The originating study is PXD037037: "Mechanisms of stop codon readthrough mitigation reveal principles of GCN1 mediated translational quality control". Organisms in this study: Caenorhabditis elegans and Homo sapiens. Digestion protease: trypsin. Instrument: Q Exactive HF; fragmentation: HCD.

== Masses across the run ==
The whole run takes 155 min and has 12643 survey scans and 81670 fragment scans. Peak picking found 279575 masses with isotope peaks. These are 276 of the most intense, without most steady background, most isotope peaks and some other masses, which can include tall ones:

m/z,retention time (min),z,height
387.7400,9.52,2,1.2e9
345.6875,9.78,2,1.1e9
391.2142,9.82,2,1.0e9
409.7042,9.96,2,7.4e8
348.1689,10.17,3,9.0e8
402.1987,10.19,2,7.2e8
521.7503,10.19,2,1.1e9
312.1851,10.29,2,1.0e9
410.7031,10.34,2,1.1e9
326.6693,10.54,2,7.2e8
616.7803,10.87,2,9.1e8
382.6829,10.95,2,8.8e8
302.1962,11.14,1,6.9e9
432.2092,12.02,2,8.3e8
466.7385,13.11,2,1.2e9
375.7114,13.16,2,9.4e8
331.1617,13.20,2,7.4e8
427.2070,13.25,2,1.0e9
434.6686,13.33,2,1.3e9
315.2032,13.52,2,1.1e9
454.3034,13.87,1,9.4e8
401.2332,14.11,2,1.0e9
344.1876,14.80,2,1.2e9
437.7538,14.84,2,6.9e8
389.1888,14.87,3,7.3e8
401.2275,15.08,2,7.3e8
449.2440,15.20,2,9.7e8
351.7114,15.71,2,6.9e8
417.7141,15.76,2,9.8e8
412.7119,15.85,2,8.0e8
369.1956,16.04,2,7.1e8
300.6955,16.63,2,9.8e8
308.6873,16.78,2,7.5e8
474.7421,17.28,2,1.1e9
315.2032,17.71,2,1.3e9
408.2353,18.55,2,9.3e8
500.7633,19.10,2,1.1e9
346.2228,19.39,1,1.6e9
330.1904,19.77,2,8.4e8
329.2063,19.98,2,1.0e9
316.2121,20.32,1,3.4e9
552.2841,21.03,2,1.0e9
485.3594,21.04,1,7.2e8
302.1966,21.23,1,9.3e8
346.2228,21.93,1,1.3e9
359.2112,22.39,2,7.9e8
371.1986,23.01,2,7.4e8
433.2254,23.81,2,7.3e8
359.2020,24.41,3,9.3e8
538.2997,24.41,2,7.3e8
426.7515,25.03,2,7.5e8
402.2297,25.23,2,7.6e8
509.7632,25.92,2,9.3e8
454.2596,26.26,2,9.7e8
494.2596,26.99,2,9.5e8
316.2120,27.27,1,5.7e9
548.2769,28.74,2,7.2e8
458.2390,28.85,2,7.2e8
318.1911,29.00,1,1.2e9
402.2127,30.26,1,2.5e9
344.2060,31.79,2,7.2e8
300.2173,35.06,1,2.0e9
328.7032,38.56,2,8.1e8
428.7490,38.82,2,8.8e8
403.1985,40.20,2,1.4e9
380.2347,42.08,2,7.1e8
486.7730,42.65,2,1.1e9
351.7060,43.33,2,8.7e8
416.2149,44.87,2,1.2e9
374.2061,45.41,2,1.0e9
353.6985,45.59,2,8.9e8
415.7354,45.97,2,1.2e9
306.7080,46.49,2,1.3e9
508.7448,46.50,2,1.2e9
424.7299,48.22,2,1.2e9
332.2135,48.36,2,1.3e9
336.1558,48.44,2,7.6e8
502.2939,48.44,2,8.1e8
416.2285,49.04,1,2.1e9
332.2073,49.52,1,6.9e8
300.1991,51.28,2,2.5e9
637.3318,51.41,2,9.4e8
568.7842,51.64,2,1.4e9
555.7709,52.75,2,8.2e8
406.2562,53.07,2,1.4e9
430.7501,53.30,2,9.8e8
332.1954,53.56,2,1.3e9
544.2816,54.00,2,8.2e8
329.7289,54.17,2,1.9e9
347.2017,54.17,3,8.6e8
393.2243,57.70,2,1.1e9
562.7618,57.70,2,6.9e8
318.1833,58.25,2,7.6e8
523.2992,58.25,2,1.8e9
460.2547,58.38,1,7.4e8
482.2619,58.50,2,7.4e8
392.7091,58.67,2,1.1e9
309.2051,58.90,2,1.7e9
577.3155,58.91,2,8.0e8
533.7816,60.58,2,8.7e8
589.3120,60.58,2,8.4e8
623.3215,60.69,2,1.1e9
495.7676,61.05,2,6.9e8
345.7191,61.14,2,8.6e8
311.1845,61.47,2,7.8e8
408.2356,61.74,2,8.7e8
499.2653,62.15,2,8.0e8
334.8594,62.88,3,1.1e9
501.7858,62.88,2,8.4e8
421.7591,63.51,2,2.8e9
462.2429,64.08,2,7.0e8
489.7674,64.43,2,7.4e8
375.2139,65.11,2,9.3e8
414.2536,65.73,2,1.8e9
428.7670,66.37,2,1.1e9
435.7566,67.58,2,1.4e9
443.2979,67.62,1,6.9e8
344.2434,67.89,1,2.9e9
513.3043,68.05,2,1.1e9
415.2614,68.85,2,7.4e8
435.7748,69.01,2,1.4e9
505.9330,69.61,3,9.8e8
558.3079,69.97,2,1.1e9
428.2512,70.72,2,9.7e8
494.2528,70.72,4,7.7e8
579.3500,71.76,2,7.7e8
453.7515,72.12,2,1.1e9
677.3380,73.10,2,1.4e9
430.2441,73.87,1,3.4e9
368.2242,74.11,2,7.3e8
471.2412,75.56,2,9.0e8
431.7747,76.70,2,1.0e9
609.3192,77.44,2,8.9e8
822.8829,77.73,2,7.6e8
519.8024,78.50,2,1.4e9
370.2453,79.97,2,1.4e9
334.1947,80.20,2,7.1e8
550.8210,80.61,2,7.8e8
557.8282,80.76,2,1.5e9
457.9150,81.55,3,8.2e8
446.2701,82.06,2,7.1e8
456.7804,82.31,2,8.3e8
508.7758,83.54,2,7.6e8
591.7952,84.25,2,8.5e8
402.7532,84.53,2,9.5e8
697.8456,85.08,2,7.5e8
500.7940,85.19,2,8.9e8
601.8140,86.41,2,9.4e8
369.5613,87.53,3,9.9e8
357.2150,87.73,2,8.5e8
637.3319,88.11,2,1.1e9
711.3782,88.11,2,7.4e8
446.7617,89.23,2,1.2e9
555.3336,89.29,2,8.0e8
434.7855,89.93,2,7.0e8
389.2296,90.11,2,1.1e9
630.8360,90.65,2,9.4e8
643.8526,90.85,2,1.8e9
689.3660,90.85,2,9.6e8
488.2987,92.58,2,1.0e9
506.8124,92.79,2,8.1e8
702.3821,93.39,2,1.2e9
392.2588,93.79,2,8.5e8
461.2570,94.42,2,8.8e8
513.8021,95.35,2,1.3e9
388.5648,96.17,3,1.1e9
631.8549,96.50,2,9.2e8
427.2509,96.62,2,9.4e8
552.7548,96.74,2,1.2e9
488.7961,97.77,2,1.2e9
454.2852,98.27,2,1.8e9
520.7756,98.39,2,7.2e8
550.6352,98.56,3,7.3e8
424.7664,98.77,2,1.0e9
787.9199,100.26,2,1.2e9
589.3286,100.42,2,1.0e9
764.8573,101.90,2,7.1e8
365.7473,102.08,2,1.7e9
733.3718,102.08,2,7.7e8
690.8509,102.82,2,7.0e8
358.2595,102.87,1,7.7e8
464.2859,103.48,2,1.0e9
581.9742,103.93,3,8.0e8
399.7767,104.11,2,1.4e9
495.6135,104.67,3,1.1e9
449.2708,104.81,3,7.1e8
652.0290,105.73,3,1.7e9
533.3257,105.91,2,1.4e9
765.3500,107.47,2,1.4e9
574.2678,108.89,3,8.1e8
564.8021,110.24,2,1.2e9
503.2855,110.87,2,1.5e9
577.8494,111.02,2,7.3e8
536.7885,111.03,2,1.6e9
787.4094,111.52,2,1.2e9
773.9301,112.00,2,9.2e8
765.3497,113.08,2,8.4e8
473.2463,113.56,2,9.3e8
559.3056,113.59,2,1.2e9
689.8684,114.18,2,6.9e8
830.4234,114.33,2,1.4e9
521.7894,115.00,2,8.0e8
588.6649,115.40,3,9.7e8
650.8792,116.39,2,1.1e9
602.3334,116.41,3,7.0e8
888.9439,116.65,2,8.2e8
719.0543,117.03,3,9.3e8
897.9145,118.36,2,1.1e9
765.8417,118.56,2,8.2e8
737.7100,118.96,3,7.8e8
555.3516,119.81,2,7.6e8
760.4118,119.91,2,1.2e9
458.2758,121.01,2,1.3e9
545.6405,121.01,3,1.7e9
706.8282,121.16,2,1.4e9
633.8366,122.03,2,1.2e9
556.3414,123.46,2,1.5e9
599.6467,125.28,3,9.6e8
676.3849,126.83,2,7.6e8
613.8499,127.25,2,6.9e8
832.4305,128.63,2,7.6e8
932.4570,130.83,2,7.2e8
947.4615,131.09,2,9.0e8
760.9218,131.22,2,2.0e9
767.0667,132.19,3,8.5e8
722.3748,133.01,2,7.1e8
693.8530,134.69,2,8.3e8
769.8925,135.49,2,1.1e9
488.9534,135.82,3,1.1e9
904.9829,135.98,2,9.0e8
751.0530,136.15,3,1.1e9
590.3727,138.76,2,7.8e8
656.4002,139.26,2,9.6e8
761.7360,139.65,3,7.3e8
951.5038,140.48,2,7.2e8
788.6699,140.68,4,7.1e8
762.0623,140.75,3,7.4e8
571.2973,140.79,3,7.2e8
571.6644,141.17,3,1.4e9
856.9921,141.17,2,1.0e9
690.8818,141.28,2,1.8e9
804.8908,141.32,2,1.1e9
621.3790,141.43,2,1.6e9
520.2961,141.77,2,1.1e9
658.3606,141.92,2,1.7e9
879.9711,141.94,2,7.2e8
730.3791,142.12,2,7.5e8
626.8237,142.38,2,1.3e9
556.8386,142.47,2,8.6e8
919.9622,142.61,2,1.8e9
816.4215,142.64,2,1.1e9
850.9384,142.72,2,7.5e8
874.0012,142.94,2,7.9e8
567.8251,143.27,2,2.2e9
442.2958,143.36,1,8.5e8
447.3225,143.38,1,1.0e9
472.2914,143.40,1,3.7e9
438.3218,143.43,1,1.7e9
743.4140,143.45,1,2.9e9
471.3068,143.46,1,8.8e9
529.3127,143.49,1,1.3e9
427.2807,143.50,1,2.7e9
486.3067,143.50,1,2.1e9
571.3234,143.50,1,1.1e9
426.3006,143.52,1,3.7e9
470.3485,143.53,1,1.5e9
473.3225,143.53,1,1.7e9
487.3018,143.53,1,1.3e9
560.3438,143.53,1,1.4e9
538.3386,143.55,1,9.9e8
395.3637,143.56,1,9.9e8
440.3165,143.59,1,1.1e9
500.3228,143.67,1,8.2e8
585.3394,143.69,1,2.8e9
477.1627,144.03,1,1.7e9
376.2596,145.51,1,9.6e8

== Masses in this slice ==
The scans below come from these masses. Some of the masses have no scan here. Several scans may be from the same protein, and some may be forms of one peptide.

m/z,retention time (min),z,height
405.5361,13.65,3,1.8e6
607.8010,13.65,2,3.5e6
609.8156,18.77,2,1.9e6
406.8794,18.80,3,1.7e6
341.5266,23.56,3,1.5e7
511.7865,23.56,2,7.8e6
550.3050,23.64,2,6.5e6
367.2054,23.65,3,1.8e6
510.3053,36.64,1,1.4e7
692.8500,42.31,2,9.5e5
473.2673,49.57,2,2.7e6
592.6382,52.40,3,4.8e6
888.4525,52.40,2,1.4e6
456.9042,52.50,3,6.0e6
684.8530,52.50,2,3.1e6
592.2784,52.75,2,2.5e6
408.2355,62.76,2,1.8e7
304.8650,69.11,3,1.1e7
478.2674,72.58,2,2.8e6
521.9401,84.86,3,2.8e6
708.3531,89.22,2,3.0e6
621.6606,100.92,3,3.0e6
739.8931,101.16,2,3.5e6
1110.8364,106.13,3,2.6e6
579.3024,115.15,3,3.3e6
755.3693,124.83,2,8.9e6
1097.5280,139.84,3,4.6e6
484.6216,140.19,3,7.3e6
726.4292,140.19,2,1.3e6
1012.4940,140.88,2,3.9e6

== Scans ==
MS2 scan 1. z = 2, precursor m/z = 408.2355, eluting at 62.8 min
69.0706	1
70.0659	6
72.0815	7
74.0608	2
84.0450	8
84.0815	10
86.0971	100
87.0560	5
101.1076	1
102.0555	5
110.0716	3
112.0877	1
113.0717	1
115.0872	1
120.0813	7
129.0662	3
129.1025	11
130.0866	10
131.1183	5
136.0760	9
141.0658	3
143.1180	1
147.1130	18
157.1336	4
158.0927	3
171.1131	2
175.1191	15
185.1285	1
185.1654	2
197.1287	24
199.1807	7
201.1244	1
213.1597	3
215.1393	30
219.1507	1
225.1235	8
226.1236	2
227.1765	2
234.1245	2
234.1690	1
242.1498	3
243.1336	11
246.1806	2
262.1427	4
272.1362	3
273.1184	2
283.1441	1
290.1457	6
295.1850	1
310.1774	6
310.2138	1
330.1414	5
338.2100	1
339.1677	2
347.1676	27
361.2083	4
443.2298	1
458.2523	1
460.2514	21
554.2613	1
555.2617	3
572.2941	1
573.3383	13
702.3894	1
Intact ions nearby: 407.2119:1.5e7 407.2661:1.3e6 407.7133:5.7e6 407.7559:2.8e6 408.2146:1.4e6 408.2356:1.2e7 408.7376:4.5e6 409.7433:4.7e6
Annotation: no assignments
Likeliest peptide: no confident match

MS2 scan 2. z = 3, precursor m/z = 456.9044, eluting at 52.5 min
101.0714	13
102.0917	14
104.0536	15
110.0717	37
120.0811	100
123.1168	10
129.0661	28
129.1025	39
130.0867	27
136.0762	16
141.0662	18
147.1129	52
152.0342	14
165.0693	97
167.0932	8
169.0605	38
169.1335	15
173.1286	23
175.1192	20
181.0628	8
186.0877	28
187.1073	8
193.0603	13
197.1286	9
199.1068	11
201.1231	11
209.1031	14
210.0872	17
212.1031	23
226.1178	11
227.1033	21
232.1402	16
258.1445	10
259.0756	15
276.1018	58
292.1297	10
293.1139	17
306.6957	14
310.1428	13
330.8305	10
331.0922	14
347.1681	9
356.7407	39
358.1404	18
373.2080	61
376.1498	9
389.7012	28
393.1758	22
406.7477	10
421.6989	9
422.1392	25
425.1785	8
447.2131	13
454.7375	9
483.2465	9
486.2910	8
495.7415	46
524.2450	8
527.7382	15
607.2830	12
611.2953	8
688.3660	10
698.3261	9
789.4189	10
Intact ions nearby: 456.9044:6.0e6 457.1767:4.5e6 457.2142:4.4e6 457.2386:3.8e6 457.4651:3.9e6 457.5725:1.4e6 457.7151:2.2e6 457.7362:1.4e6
Annotation:
m/z 101.0714: imm. Q
m/z 104.0536: imm. M
m/z 110.0717: imm. H
m/z 129.1025: y1-H2O
m/z 130.0867: y1-NH3
m/z 147.1129: y1
m/z 169.0605: b2-NH3
m/z 186.0877: b2
m/z 187.1073: y3++
m/z 258.1445: y2-H2O
m/z 373.2080: y3
m/z 454.7375: y8-H2O++
m/z 483.2465: y9-H2O++
m/z 486.2910: y4
m/z 688.3660: y6
m/z 789.4189: y7
Likeliest peptide: GQSLGHTAMLPEK
P(correct): 0.99

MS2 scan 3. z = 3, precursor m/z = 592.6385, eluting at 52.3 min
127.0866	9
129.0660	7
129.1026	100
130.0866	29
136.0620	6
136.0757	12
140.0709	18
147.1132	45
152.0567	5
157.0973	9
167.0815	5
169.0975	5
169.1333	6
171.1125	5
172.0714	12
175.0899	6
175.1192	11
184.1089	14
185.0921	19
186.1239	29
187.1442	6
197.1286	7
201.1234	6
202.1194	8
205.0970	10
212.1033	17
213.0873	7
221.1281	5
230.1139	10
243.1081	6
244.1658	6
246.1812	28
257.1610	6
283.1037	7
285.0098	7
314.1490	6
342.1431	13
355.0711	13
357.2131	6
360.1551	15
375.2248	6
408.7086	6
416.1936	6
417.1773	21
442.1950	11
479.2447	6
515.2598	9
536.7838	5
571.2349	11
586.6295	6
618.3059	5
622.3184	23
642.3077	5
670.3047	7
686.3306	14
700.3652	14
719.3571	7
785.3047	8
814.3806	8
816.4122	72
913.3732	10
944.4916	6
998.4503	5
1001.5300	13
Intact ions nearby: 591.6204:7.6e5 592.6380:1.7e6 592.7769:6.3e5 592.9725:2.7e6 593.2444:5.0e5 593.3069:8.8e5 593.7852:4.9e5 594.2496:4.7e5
Annotation:
m/z 129.0660: internal-AG
m/z 129.1026: y1-H2O
m/z 130.0866: y1-NH3
m/z 147.1132: y1
m/z 157.0973: internal-GV
m/z 172.0714: internal-GN
m/z 186.1239: internal-GK
m/z 202.1194: a2
m/z 205.0970: internal-FG
m/z 212.1033: b2-H2O
m/z 213.0873: b2-NH3
m/z 230.1139: b2
m/z 243.1081: internal-GNA
m/z 246.1812: y2
m/z 257.1610: internal-AGK
m/z 357.2131: y3-H2O
m/z 360.1551: b3-NH3
m/z 375.2248: y3
m/z 408.7086: y7++
m/z 416.1936: b4-H2O
m/z 417.1773: b4-NH3
m/z 442.1950: internal-PTQD
m/z 515.2598: b5-H2O
m/z 536.7838: y10++
m/z 571.2349: internal-PTQDE
m/z 586.6295: precursor-H2O+++
m/z 618.3059: y5
m/z 622.3184: y12++
m/z 670.3047: internal-PTQDEV
m/z 686.3306: b7-H2O
m/z 700.3652: y14++
m/z 719.3571: y6
m/z 814.3806: b9-H2O
m/z 816.4122: y7
m/z 1001.5300: y9
Likeliest peptide: QTFGVGNAGKPTQDEVK
P(correct): 0.99

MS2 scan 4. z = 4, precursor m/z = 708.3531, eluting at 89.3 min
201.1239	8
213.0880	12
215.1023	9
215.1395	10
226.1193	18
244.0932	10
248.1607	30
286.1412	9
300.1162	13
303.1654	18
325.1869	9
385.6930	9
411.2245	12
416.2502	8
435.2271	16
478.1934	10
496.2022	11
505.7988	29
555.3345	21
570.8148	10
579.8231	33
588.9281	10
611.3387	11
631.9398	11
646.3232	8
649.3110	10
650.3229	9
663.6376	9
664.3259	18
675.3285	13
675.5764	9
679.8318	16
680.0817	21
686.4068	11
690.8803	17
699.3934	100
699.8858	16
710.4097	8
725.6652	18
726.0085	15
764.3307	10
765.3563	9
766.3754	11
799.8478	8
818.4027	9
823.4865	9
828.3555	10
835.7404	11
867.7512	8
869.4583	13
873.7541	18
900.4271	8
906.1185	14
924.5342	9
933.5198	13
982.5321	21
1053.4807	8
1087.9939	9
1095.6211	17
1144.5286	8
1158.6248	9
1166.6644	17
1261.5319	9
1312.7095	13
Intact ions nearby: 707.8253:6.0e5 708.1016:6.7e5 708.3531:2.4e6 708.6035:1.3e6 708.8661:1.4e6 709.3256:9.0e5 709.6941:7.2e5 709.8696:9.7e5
Annotation:
m/z 248.1607: y2
m/z 411.2245: y3
m/z 611.3387: y5
m/z 679.8318: y24++++
m/z 680.0817: y24++++ isotope
m/z 710.4097: y6
m/z 823.4865: y7
m/z 873.7541: y23+++
m/z 924.5342: y8
m/z 1144.5286: b21-H2O++
Likeliest peptide: IPDEEANRNTAYHEAGHTLVSLYTK isolated at M+1
P(correct): 0.90

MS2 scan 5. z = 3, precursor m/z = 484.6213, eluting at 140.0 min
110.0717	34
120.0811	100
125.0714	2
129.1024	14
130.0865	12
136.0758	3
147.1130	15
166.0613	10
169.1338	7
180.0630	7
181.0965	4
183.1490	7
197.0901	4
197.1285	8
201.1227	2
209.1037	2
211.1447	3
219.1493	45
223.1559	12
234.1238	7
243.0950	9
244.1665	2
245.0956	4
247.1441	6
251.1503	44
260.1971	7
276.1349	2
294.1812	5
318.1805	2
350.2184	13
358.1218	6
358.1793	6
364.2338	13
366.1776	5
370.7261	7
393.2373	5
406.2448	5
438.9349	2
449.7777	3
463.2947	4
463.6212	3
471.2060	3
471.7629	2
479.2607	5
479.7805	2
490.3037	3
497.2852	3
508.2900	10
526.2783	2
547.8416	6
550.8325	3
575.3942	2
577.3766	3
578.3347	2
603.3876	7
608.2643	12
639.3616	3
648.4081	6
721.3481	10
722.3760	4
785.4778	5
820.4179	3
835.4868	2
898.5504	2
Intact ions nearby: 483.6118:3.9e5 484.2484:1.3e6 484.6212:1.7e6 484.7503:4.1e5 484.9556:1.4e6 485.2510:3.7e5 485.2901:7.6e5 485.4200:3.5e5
Annotation:
m/z 110.0717: imm. H
m/z 120.0811: imm. F
m/z 129.1024: y1-H2O
m/z 130.0865: y1-NH3
m/z 147.1130: y1
m/z 181.0965: b2-CH4SO
m/z 245.0956: b2
m/z 260.1971: y2
m/z 276.1349: internal-AFG
m/z 294.1812: b3-CH4SO
m/z 318.1805: internal-FGI
m/z 350.2184: internal-VIH
m/z 358.1793: b3
m/z 393.2373: y7++
m/z 449.7777: y8++
m/z 490.3037: b5-CH4SO
m/z 547.8416: y10++
m/z 577.3766: y5
m/z 603.3876: b6-CH4SO
m/z 648.4081: y6
m/z 898.5504: y8
Likeliest peptide: M(ox)PIPVIHAFGILK
P(correct): 0.99

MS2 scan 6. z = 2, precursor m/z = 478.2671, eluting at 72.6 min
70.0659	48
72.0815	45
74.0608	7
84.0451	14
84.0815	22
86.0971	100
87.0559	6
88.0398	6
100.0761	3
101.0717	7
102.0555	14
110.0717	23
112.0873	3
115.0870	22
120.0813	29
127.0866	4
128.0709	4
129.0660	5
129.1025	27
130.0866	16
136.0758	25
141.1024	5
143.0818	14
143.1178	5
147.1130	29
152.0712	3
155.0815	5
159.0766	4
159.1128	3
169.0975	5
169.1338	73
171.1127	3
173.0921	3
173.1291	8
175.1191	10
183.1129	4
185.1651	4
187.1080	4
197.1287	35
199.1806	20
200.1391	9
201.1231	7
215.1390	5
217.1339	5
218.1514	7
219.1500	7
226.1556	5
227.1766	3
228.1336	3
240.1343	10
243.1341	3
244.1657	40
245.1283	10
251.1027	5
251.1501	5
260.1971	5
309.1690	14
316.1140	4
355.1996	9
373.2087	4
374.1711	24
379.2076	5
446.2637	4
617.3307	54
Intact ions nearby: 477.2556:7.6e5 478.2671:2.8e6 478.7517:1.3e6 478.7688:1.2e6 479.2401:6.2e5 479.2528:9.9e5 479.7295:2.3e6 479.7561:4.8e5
Annotation:
m/z 70.0659: imm. P
m/z 72.0815: imm. V
m/z 84.0451: imm. E-H2O
m/z 84.0815: imm. K-NH3
m/z 102.0555: imm. E
m/z 115.0870: a2
m/z 120.0813: imm. F
m/z 129.1025: y1-H2O
m/z 130.0866: y1-NH3
m/z 143.0818: b2
m/z 147.1130: y1
m/z 226.1556: y2-H2O
m/z 240.1343: b3
m/z 244.1657: y2
m/z 309.1690: y5++
m/z 355.1996: y3-H2O
m/z 373.2087: y3
m/z 374.1711: internal-PFE
m/z 617.3307: y5
Likeliest peptide: AAPVPFEPK
P(correct): 0.99

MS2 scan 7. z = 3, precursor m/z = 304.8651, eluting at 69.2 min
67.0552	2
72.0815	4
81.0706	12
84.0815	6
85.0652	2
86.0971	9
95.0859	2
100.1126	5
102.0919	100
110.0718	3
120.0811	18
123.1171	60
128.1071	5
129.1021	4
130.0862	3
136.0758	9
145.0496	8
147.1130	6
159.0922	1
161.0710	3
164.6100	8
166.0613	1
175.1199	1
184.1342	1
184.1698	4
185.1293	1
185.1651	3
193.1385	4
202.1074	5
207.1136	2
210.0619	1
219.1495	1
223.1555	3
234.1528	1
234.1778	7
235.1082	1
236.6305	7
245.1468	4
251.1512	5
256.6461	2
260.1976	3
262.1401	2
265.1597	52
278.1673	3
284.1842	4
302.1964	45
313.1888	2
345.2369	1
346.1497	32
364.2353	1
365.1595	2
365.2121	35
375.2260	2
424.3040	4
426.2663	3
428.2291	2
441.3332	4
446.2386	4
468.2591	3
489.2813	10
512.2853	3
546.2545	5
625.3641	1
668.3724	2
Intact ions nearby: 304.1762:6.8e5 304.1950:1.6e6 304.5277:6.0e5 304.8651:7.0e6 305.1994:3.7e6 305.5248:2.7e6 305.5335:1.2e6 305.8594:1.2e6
Annotation: no assignments
Likeliest peptide: not identified

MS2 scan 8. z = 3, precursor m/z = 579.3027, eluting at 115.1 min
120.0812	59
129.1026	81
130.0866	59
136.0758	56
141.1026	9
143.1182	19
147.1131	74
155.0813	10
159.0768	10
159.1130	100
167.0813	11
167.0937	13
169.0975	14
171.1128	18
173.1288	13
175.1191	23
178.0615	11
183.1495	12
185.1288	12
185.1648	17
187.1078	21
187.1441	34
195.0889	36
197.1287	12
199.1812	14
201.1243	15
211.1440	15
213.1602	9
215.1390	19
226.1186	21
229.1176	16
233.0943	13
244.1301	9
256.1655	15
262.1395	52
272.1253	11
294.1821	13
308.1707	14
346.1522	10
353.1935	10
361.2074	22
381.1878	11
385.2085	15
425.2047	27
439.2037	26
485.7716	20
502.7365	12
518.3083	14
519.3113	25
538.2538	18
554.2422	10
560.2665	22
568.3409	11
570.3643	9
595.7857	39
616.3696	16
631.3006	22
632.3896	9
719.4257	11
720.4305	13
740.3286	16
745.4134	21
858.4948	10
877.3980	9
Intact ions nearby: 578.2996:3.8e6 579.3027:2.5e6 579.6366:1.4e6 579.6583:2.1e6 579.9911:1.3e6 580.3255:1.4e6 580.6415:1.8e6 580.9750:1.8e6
Annotation:
m/z 129.1026: y1-H2O
m/z 130.0866: y1-NH3
m/z 147.1131: y1
m/z 159.1130: a2
m/z 167.0937: internal-GH-CO
m/z 169.0975: b2-H2O
m/z 185.1288: internal-AI
m/z 185.1648: internal-IV-CO
m/z 187.1078: b2
m/z 195.0889: internal-GH
m/z 213.1602: internal-IV
m/z 226.1186: b3-H2O
m/z 244.1301: b3
m/z 256.1655: internal-AAI
m/z 262.1395: y2
m/z 272.1253: internal-EAA
m/z 308.1707: internal-GHI
m/z 353.1935: a4
m/z 361.2074: y3
m/z 381.1878: b4
m/z 385.2085: internal-LEAA
m/z 439.2037: b8++
m/z 560.2665: b10++
m/z 595.7857: b11++
m/z 616.3696: y6
m/z 631.3006: b12++
m/z 745.4134: y7
m/z 858.4948: y8
m/z 877.3980: b8
Likeliest peptide: SVGHIMDHLEAAIVDK isolated at M+1
P(correct): 0.99

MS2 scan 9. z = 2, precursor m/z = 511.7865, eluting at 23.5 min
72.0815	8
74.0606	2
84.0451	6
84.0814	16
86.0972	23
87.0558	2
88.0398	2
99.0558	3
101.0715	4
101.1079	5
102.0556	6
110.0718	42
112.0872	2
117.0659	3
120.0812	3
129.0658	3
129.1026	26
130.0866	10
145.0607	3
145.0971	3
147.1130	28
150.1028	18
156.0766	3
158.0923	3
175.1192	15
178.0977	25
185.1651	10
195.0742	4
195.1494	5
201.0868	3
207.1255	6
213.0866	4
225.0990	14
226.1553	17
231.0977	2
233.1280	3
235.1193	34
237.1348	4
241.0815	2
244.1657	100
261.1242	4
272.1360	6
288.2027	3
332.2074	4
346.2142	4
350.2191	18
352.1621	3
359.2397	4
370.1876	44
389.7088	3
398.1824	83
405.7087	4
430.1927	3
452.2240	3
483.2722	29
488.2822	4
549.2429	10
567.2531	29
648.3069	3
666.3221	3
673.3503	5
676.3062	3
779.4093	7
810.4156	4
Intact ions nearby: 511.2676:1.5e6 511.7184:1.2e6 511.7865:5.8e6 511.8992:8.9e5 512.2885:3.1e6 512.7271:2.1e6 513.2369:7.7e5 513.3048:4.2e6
Annotation:
m/z 72.0815: imm. V
m/z 84.0814: imm. K-NH3
m/z 86.0972: imm. L/I
m/z 88.0398: imm. D
m/z 101.1079: imm. K
m/z 110.0718: imm. H
m/z 129.1026: y1-H2O
m/z 130.0866: y1-NH3
m/z 147.1130: y1
m/z 185.1651: a2
m/z 195.1494: b2-H2O
m/z 226.1553: y2-H2O
m/z 244.1657: y2
m/z 332.2074: b3-H2O
m/z 350.2191: b3
m/z 405.7087: y8++
m/z 673.3503: y7
m/z 779.4093: b8
m/z 810.4156: y8
Likeliest peptide: IVHSGGIDPK
P(correct): 0.90

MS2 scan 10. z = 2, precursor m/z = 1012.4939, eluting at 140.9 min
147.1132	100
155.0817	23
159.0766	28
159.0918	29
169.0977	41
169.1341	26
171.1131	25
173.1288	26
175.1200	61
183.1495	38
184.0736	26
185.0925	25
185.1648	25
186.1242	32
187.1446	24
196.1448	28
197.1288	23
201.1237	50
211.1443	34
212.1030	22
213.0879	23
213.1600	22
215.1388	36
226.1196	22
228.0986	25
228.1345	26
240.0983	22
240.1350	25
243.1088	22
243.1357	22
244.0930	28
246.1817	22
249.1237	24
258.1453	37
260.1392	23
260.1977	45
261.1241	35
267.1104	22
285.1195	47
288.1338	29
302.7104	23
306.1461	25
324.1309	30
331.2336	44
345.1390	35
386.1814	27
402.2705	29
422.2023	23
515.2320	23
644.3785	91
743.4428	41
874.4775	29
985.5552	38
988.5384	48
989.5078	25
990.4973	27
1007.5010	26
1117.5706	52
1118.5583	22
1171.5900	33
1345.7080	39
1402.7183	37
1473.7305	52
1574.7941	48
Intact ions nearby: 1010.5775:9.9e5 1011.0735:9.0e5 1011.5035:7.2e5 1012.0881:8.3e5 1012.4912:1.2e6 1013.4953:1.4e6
Annotation:
m/z 147.1132: y1
m/z 228.0986: b3-H2O
m/z 244.0930: internal-GAD
m/z 260.1977: y2
m/z 285.1195: b4-H2O
m/z 288.1338: internal-TGF-H2O
m/z 306.1461: internal-TGF
m/z 331.2336: y3
m/z 345.1390: internal-TGAD
m/z 402.2705: y4
m/z 644.3785: y6
m/z 743.4428: y7
m/z 874.4775: y8
m/z 988.5384: y9
m/z 1117.5706: y10
m/z 1473.7305: y14
m/z 1574.7941: y15
Likeliest peptide: GSTGFTGADIENMVNQAALK
P(correct): 0.99

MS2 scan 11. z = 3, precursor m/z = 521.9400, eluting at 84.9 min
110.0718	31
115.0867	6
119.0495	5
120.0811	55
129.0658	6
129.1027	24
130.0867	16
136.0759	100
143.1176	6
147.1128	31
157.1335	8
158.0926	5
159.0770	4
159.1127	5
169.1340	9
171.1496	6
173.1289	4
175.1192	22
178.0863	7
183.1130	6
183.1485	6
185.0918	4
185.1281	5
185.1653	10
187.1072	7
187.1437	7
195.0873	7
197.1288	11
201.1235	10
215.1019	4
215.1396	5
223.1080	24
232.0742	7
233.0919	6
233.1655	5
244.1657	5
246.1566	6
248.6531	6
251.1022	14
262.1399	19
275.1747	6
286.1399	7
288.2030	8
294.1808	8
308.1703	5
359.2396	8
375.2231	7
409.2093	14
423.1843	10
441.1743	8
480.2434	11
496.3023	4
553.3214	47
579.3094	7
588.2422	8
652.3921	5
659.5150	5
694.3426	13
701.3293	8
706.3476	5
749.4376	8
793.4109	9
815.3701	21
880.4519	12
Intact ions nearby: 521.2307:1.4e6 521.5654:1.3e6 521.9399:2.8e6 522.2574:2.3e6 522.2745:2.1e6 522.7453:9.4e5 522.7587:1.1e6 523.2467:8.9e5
Annotation:
m/z 110.0718: imm. H
m/z 120.0811: imm. F
m/z 158.0926: y1-NH3
m/z 175.1192: y1
m/z 246.1566: y2
m/z 248.6531: y4++
m/z 308.1703: internal-GHL
m/z 359.2396: y3
m/z 375.2231: y7++
m/z 441.1743: b4
m/z 496.3023: y4
m/z 553.3214: y5
m/z 588.2422: b5
m/z 652.3921: y6
m/z 701.3293: b6
m/z 749.4376: y7
m/z 815.3701: b7
Likeliest peptide: DSTHFLNPVGHLAR
P(correct): 0.99
Apparently also in the isolation window: YSVDVAFDK (2+), giving y1 147.1128, b2 251.1022, y2 262.1399, y3 409.2093, y4 480.2434, y6 694.3426, y7 793.4109

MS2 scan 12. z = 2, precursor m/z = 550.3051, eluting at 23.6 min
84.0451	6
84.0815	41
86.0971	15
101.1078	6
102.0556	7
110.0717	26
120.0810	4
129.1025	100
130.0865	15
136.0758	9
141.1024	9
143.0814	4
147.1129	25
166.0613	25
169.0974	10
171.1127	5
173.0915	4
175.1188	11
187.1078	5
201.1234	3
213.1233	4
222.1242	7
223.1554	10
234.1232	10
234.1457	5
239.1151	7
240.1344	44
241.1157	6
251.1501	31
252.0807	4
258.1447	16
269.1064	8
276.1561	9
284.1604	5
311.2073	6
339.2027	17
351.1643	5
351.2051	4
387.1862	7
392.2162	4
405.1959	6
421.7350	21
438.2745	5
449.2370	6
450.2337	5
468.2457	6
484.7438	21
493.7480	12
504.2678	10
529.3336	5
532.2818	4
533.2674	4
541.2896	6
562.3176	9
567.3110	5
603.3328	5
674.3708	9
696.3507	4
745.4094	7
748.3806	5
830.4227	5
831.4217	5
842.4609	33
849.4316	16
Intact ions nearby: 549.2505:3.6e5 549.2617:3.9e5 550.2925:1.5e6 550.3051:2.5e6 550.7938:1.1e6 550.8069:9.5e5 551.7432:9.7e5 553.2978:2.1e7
Annotation:
m/z 84.0451: imm. E-H2O
m/z 84.0815: imm. K-NH3
m/z 101.1078: a1
m/z 102.0556: imm. E
m/z 129.1025: y1-H2O
m/z 130.0865: y1-NH3
m/z 147.1129: y1
m/z 240.1344: b2-H2O
m/z 241.1157: b2-NH3
m/z 258.1447: b2
m/z 276.1561: y2
m/z 339.2027: b7-H2O++
m/z 387.1862: y3-H2O
m/z 405.1959: y3
m/z 421.7350: y8++
m/z 438.2745: internal-PAAVV
m/z 468.2457: b9-H2O++
m/z 504.2678: y4
m/z 567.3110: internal-PAAVVE
m/z 603.3328: y5
m/z 674.3708: y6
m/z 745.4094: y7
m/z 842.4609: y8
Likeliest peptide: KEPAAVVEEK
P(correct): 0.99

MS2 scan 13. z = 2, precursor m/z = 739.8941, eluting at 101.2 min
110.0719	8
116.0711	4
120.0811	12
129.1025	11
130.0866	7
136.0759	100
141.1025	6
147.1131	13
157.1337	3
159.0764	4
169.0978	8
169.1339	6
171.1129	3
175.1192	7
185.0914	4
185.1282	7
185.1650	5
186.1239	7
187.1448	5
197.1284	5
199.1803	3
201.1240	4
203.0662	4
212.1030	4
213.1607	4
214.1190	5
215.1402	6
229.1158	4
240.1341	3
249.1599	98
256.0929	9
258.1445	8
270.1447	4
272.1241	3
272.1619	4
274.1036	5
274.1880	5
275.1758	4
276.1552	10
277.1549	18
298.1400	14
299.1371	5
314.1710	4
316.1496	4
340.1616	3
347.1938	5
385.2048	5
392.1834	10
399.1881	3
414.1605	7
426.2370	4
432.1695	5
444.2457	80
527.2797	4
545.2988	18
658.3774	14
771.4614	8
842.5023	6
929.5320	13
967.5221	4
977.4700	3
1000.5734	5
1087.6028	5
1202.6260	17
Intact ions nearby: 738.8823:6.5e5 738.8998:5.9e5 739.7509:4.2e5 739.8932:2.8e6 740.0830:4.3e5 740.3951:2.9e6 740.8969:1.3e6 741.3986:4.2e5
Annotation:
m/z 129.1025: y1-H2O
m/z 130.0866: y1-NH3
m/z 136.0759: imm. Y
m/z 141.1025: internal-PA-CO
m/z 147.1131: y1
m/z 157.1337: internal-AI-CO
m/z 159.0764: internal-SA
m/z 169.0978: internal-PA
m/z 185.1282: internal-AI
m/z 187.1448: internal-LT-CO
m/z 197.1284: internal-LT-H2O
m/z 203.0662: internal-DS
m/z 215.1402: internal-LT
m/z 249.1599: a2
m/z 256.0929: internal-DSA-H2O
m/z 258.1445: y2-H2O
m/z 270.1447: internal-TPA
m/z 272.1619: internal-SAI
m/z 274.1036: internal-DSA
m/z 276.1552: y2
m/z 277.1549: b2
m/z 298.1400: internal-PAE
m/z 316.1496: internal-IDS
m/z 347.1938: y3
m/z 392.1834: b3
m/z 399.1881: internal-TPAE
m/z 426.2370: y4-H2O
m/z 444.2457: y4
m/z 527.2797: y5-H2O
m/z 545.2988: y5
m/z 658.3774: y6
m/z 771.4614: y7
m/z 842.5023: y8
m/z 929.5320: y9
m/z 1000.5734: y10
m/z 1087.6028: y11
m/z 1202.6260: y12
Likeliest peptide: YIDSASAILTPAEK
P(correct): 0.99

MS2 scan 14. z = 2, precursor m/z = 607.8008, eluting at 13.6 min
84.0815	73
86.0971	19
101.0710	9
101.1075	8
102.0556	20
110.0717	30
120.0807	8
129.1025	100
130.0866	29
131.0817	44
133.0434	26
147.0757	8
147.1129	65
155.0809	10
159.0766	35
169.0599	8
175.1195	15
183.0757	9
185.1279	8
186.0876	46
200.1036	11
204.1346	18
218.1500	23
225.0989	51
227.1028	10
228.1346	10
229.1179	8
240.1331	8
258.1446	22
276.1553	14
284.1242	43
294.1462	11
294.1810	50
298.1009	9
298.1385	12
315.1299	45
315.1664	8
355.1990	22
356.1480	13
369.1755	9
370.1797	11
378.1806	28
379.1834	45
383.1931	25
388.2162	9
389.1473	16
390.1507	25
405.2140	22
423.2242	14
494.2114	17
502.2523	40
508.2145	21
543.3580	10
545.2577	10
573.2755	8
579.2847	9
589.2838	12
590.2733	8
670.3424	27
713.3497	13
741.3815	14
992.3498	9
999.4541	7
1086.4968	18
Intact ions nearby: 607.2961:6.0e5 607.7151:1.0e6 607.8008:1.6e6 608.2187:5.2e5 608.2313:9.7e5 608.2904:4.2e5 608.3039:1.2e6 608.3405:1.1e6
Annotation:
m/z 84.0815: imm. K-NH3
m/z 101.1075: a1
m/z 102.0556: imm. E
m/z 129.1025: y1-H2O
m/z 130.0866: y1-NH3
m/z 147.1129: y1
m/z 258.1446: y2-H2O
m/z 276.1553: y2
m/z 502.2523: y4
m/z 545.2577: b5
m/z 670.3424: y6
m/z 713.3497: b7
m/z 741.3815: y7
m/z 1086.4968: y10
Likeliest peptide: KSEEAPAPEEK
P(correct): 0.99

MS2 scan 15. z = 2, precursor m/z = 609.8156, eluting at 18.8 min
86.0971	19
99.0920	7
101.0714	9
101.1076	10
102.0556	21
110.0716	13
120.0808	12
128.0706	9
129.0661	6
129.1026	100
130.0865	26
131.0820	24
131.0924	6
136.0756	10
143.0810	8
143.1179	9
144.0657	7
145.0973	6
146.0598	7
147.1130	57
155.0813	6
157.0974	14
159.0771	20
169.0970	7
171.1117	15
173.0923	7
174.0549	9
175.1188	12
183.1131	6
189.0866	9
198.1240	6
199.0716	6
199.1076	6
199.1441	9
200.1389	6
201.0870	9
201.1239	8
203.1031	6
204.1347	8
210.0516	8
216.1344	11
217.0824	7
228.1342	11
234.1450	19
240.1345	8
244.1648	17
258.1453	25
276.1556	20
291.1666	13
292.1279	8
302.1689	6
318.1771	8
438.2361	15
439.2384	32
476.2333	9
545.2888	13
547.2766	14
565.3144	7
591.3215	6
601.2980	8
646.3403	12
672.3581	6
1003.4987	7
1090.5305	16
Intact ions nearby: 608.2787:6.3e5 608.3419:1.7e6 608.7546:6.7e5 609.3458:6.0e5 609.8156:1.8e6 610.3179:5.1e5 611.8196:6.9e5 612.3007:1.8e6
Annotation:
m/z 101.1076: a1
m/z 102.0556: imm. E
m/z 129.1026: y1-H2O
m/z 130.0865: y1-NH3
m/z 147.1130: y1
m/z 198.1240: b2-H2O
m/z 199.1076: b2-NH3
m/z 216.1344: b2
m/z 258.1453: y2-H2O
m/z 276.1556: y2
m/z 476.2333: y4
m/z 547.2766: y5
m/z 601.2980: precursor-NH3++
m/z 646.3403: y6
m/z 672.3581: b6
m/z 1003.4987: y9
m/z 1090.5305: y10
Likeliest peptide: KSEEVVAAEEK
P(correct): 0.99

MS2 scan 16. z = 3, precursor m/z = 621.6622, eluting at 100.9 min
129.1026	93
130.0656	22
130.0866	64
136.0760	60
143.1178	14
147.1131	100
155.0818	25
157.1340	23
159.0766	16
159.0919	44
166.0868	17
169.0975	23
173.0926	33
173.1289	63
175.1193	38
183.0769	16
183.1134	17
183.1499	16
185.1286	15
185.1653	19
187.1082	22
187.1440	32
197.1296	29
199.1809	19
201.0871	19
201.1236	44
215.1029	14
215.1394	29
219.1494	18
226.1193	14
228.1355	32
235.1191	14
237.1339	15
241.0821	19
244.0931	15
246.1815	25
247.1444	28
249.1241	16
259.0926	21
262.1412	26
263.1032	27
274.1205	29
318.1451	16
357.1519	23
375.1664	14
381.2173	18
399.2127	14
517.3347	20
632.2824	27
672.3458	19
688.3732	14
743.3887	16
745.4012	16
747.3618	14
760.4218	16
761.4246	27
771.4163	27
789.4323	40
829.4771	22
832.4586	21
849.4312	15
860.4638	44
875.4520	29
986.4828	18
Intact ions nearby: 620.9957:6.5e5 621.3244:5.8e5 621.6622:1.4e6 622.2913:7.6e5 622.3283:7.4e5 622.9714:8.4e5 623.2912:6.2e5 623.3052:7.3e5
Annotation:
m/z 129.1026: a2
m/z 130.0866: y1-NH3
m/z 147.1131: y1
m/z 246.1815: y2
m/z 517.3347: y5
m/z 688.3732: b6
m/z 743.3887: y7-NH3
m/z 760.4218: y7
m/z 771.4163: b7-H2O
m/z 789.4323: b7
m/z 860.4638: b8
m/z 875.4520: y8
m/z 986.4828: y9-NH3
Likeliest peptide: VGLRDFTAQDNESALVK
P(correct): 0.99

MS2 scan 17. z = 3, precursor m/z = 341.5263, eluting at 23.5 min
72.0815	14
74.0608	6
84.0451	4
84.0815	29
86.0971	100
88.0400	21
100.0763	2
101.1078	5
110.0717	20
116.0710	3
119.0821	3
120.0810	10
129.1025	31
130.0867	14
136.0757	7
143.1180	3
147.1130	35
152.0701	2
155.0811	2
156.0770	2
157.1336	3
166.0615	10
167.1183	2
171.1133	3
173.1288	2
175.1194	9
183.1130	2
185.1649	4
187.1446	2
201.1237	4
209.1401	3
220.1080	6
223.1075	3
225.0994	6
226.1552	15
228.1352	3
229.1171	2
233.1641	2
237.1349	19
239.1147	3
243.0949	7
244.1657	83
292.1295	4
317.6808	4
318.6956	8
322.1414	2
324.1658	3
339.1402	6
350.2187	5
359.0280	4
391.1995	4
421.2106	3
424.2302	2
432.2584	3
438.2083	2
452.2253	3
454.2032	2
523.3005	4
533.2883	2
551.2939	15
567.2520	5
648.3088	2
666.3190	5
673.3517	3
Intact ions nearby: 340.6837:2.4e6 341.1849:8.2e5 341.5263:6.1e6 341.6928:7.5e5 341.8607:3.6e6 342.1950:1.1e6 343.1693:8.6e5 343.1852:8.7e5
The same neutral mass as scan 9, in a different charge state and at about the same time. Shared peaks include scan 9's b3, y1, y2 and y7.
Annotation:
m/z 72.0815: imm. V
m/z 74.0608: y1++
m/z 84.0815: imm. K-NH3
m/z 86.0971: imm. L/I
m/z 88.0400: imm. D
m/z 101.1078: imm. K
m/z 110.0717: imm. H
m/z 129.1025: y1-H2O
m/z 130.0867: y1-NH3
m/z 143.1180: internal-GI-CO
m/z 147.1130: y1
m/z 171.1133: internal-GI
m/z 185.1649: a2
m/z 201.1237: internal-ID-CO
m/z 209.1401: internal-VH-CO
m/z 225.0994: internal-HS
m/z 226.1552: y2-H2O
m/z 228.1352: internal-GGI
m/z 229.1171: internal-ID
m/z 237.1349: internal-VH
m/z 244.1657: y2
m/z 324.1658: internal-VHS
m/z 339.1402: internal-HSGG
m/z 350.2187: b3
m/z 523.3005: a6
m/z 533.2883: b6-H2O
m/z 551.2939: b6
m/z 673.3517: y7
Likeliest peptide: IVHSGGIDPK
P(correct): 0.90

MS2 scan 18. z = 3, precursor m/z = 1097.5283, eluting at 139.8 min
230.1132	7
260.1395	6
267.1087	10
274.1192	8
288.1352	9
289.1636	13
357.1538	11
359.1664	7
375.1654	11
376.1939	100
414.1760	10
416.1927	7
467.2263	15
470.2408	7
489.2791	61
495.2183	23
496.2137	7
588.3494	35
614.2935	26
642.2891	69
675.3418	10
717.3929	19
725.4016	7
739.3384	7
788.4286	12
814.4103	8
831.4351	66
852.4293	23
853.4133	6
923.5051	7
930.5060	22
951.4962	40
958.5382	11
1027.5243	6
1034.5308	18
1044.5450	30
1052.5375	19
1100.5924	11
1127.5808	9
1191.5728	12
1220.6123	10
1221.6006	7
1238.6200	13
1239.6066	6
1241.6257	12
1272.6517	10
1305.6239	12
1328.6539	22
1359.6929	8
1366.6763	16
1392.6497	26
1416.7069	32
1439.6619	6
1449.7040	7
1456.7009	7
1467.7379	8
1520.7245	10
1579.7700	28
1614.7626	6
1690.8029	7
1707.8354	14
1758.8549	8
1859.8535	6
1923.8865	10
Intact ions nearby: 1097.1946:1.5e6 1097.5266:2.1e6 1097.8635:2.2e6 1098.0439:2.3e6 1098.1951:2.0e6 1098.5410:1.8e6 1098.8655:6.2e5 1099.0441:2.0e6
Annotation:
m/z 230.1132: internal-QT
m/z 260.1395: internal-TW-CO
m/z 267.1087: internal-EH
m/z 288.1352: internal-TW
m/z 289.1636: y2
m/z 359.1664: y3-NH3
m/z 376.1939: y3
m/z 414.1760: internal-EHF
m/z 416.1927: internal-TWQ
m/z 467.2263: a4
m/z 489.2791: y4
m/z 495.2183: b4
m/z 588.3494: y5
m/z 614.2935: a5
m/z 642.2891: b5
m/z 675.3418: b11-NH3++
m/z 717.3929: y6
m/z 725.4016: internal-PLVTWQ
m/z 739.3384: b6
m/z 814.4103: y7-NH3
m/z 831.4351: y7
m/z 852.4293: b7
m/z 923.5051: a8
m/z 930.5060: y8
m/z 951.4962: b8
m/z 1027.5243: y9-NH3
m/z 1034.5308: b9-H2O
m/z 1044.5450: y9
m/z 1052.5375: b9
m/z 1127.5808: y10-CH4SO
m/z 1191.5728: y10
m/z 1220.6123: b10-H2O
m/z 1238.6200: b10
m/z 1241.6257: y11-CH4SO
m/z 1305.6239: y11
m/z 1328.6539: y12-CH4SO
m/z 1366.6763: b11
m/z 1392.6497: y12
m/z 1449.7040: b12-H2O
m/z 1467.7379: b12
m/z 1520.7245: y13
m/z 1923.8865: y18
Likeliest peptide: LDEHFPLVTWQTGSGTQSNM(ox)NVNEVISNR isolated at M+1
P(correct): 0.99

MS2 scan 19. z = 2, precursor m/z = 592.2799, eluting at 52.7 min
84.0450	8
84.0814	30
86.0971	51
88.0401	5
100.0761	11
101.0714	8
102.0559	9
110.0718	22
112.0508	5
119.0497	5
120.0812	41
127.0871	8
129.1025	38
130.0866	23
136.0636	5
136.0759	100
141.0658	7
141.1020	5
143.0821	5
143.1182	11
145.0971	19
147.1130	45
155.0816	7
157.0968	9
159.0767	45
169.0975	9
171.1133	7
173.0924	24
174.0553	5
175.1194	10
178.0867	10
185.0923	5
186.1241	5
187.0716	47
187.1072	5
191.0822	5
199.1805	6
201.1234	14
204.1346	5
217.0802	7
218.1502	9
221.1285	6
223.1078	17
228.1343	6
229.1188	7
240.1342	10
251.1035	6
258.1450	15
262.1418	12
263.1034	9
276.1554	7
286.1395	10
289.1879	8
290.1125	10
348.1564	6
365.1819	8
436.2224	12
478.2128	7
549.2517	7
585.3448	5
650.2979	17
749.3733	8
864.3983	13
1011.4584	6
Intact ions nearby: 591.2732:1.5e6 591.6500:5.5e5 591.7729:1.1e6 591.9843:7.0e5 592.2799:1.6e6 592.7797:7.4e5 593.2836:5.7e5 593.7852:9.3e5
Annotation:
m/z 84.0450: imm. E-H2O
m/z 84.0814: imm. K-NH3
m/z 88.0401: imm. D
m/z 102.0559: imm. E
m/z 120.0812: imm. F
m/z 129.1025: y1-H2O
m/z 130.0866: y1-NH3
m/z 145.0971: a2
m/z 147.1130: y1
m/z 155.0816: b2-H2O
m/z 173.0924: b2
m/z 258.1450: y2-H2O
m/z 276.1554: y2
m/z 478.2128: y4
m/z 549.2517: y5
m/z 650.2979: y6
m/z 749.3733: y7
m/z 864.3983: y8
m/z 1011.4584: y9
Likeliest peptide: ATFDVTASDEK
P(correct): 0.99

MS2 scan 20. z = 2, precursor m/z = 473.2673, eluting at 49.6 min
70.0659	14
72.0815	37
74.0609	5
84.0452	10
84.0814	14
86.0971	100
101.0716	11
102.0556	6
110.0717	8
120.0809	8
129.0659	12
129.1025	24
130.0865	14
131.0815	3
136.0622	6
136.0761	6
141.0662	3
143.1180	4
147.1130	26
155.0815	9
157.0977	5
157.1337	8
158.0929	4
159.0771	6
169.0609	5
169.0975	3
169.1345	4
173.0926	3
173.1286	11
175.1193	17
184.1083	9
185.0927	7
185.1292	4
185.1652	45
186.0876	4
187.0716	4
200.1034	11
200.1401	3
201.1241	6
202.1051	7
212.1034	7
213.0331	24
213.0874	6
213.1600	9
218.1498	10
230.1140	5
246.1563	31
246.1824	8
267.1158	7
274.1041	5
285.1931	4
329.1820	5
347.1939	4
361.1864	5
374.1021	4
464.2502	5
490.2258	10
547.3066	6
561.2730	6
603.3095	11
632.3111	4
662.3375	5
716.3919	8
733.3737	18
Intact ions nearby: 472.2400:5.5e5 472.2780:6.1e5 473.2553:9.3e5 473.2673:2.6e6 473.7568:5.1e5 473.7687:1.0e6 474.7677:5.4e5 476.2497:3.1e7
Annotation:
m/z 72.0815: imm. V
m/z 84.0452: imm. E-H2O
m/z 84.0814: imm. K-NH3
m/z 86.0971: imm. L/I
m/z 102.0556: imm. E
m/z 129.1025: y1-H2O
m/z 130.0865: y1-NH3
m/z 147.1130: y1
m/z 157.1337: internal-IA-CO
m/z 159.0771: internal-AD-CO
m/z 185.1292: internal-IA
m/z 185.1652: a2
m/z 187.0716: internal-AD
m/z 200.1401: y2-H2O
m/z 201.1241: y2-NH3
m/z 213.1600: b2
m/z 218.1498: y2
m/z 274.1041: internal-ADS
m/z 329.1820: y3-H2O
m/z 347.1939: y3
m/z 547.3066: y5
m/z 662.3375: y6
m/z 733.3737: y7
Likeliest peptide: VIADSLEAK
P(correct): 0.99
Apparently also in the isolation window: QTLLEDAR (2+), giving y1 175.1193, b2 230.1140, y2 246.1563, y3 361.1864, y4 490.2258, y5 603.3095, y6 716.3919

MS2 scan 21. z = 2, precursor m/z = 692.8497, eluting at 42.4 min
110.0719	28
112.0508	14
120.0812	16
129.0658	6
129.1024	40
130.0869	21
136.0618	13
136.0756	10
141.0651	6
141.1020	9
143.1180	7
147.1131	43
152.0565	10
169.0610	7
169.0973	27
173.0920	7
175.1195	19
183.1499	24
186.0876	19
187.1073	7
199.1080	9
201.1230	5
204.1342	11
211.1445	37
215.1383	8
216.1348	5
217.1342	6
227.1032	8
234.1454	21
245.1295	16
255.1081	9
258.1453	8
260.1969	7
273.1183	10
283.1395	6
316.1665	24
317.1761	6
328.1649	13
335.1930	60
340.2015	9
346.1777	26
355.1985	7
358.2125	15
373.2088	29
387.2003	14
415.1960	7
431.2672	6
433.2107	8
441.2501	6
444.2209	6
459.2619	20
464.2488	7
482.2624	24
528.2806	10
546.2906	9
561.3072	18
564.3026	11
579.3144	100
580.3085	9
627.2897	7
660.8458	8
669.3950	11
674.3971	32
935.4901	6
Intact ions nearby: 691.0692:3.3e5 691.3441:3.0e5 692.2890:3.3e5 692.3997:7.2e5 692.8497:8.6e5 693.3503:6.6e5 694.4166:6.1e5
Compared with scan 2, this peptide measures about 15.99 Da heavier. The peaks in common include that scan's b2, y1 and y3.
Annotation:
m/z 110.0719: imm. H
m/z 129.1024: y1-H2O
m/z 130.0869: y1-NH3
m/z 147.1131: y1
m/z 169.0610: b2-NH3
m/z 186.0876: b2
m/z 255.1081: b3-H2O
m/z 258.1453: y2-H2O
m/z 273.1183: b3
m/z 355.1985: y3-H2O
m/z 373.2088: y3
m/z 660.8458: precursor-CH4SO++
m/z 935.4901: y9-CH4SO
Likeliest peptide: GQSLGHTAM(ox)LPEK
P(correct): 0.90

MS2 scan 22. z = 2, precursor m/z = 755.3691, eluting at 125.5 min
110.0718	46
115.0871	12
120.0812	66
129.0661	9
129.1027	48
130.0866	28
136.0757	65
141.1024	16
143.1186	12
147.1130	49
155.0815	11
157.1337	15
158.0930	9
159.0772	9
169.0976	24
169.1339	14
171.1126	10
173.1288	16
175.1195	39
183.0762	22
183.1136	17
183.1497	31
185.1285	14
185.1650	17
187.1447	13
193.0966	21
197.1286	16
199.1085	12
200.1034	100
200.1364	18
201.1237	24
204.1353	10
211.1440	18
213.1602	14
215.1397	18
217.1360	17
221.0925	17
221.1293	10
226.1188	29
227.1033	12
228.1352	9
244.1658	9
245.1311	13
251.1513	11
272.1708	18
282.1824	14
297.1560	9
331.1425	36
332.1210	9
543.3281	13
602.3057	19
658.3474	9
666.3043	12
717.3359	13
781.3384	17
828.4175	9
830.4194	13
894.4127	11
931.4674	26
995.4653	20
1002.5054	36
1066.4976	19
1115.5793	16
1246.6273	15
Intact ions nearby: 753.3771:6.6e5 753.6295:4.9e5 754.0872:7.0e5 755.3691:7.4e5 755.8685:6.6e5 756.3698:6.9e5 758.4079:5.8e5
Annotation:
m/z 158.0930: y1-NH3
m/z 175.1195: y1
m/z 183.0762: b2-NH3
m/z 200.1034: b2
m/z 331.1425: b3
m/z 602.3057: y6-CH4SO
m/z 666.3043: y6
m/z 717.3359: y7-CH4SO
m/z 781.3384: y7
m/z 830.4194: y8-CH4SO
m/z 894.4127: y8
m/z 931.4674: y9-CH4SO
m/z 995.4653: y9
m/z 1002.5054: y10-CH4SO
m/z 1066.4976: y10
m/z 1115.5793: y11-CH4SO
m/z 1246.6273: y12-CH4SO
Likeliest peptide: AQMLATLDVM(ox)MGGR
P(correct): 0.60
Other contenders: AQMLATLDVMM(ox)GGR 0.40
Localization is not certain.

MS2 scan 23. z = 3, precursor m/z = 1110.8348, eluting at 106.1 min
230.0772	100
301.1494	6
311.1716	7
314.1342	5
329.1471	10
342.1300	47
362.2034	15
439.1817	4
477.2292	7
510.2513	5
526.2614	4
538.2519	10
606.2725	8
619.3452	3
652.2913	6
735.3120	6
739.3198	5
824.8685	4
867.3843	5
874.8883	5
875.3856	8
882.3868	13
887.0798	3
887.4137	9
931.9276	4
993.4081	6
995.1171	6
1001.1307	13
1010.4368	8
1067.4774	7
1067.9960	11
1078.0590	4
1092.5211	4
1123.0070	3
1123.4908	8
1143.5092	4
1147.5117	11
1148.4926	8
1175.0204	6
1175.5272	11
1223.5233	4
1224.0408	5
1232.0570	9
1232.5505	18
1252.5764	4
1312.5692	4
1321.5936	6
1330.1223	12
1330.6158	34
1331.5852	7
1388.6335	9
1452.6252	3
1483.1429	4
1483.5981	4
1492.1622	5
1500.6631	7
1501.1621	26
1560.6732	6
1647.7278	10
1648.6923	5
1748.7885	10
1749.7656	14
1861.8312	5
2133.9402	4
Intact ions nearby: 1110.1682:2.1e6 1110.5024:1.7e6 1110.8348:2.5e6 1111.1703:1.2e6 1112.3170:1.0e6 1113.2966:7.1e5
Annotation:
m/z 230.0772: b2
m/z 301.1494: a3
m/z 311.1716: internal-NVP
m/z 329.1471: b3
m/z 342.1300: internal-PDE
m/z 362.2034: y3
m/z 439.1817: internal-PDEP
m/z 477.2292: y4
m/z 538.2519: internal-PDEPV
m/z 606.2725: y5
m/z 735.3120: y6
m/z 874.8883: y15++
m/z 875.3856: y15++ isotope
m/z 882.3868: y7
m/z 993.4081: y8-NH3
m/z 1010.4368: y8
m/z 1067.4774: y19++
m/z 1123.0070: y20-NH3++
m/z 1147.5117: y9
m/z 1175.0204: y21++
m/z 1175.5272: y21++ isotope
m/z 1223.5233: y22-H2O++
m/z 1224.0408: y22-NH3++
m/z 1232.5505: y22++
m/z 1321.5936: y24-H2O++
m/z 1330.6158: y24++
m/z 1388.6335: y11
m/z 1452.6252: y26++
m/z 1492.1622: y27-H2O++
m/z 1501.1621: y27++
m/z 1560.6732: y13
m/z 1647.7278: y14
m/z 1748.7885: y15
m/z 1861.8312: y16
m/z 2133.9402: y19
Likeliest peptide: DNVPDEPVN(deam)SQGSQITSGDLQHQFEEDSQK isolated at M+1
P(correct): 0.65
Other contenders: DNVPDEPVNSQGSQ(deam)ITSGDLQHQFEEDSQK isolated at M+1 0.15; DNVPDEPVNSQ(deam)GSQITSGDLQHQFEEDSQK isolated at M+1 0.05; something else 0.15

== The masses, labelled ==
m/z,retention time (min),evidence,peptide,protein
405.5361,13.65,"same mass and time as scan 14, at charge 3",KSEEAPAPEEK,attf-2
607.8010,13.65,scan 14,KSEEAPAPEEK,attf-2
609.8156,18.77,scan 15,KSEEVVAAEEK,attf-2
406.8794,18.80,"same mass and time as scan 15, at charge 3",KSEEVVAAEEK,attf-2
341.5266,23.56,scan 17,IVHSGGIDPK,ymel-1
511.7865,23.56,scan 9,IVHSGGIDPK,ymel-1
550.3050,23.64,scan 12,KEPAAVVEEK,attf-2
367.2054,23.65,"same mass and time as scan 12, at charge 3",KEPAAVVEEK,attf-2
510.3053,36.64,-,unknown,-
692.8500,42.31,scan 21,GQSLGHTAM(ox)LPEK,ymel-1
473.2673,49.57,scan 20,VIADSLEAK,attf-2
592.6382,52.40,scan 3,QTFGVGNAGKPTQDEVK,ymel-1
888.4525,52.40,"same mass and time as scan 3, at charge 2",QTFGVGNAGKPTQDEVK,ymel-1
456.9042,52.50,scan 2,GQSLGHTAMLPEK,ymel-1
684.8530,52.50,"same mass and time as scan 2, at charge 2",GQSLGHTAMLPEK,ymel-1
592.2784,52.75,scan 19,ATFDVTASDEK,famp-1
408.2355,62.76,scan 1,unknown,-
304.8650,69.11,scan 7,unknown,-
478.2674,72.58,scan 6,AAPVPFEPK,LisH domain-containing protein (H2L2B2)
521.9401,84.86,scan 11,DSTHFLNPVGHLAR,LisH domain-containing protein (H2L2B2)
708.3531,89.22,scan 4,IPDEEANRNTAYHEAGHTLVSLYTK isolated at M+1,ymel-1
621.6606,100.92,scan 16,VGLRDFTAQDNESALVK,ymel-1
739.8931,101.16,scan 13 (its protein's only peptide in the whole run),YIDSASAILTPAEK,Choline/carnitine acyltransferase domain-containing protein (A0A486WVT5) (rests on one peptide)
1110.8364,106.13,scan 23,DNVPDEPVN(deam)SQGSQITSGDLQHQFEEDSQK isolated at M+1 (uncertain),LisH domain-containing protein (H2L2B2)
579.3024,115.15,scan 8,SVGHIMDHLEAAIVDK isolated at M+1,acs-1
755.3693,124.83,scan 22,AQMLATLDVM(ox)MGGR (site uncertain),ymel-1
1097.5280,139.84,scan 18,LDEHFPLVTWQTGSGTQSNM(ox)NVNEVISNR isolated at M+1,fum-1
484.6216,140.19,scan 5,M(ox)PIPVIHAFGILK,fum-1
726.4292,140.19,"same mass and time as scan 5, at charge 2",M(ox)PIPVIHAFGILK,fum-1
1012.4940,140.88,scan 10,GSTGFTGADIENMVNQAALK,ymel-1

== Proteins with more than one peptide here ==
- Scans 2, 3, 4, 9, 10, 16, 17, 21 and 22: 7 peptides of ATP-dependent zinc metalloprotease YME1 homolog (ymel-1, P54813). These scans cover residues 113-129, 432-441, 446-465, 497-521, 535-547, 555-568 and 608-624 of its 723 residues.
- Scans 5 and 18: 2 peptides of Probable fumarate hydratase, mitochondrial (fum-1, O17214). These scans cover residues 79-91 and 123-151 of its 501 residues.
- Scans 6, 11 and 23: 3 peptides of LisH domain-containing protein (CELE_F46B6.5, H2L2B2). These scans cover residues 220-249, 415-423 and 680-693 of its 831 residues.
- Scans 12, 14, 15 and 20: 4 peptides of AT hook Transcription Factor family (attf-2, O17406). These scans cover residues 21-29 and 126-157 of its 415 residues.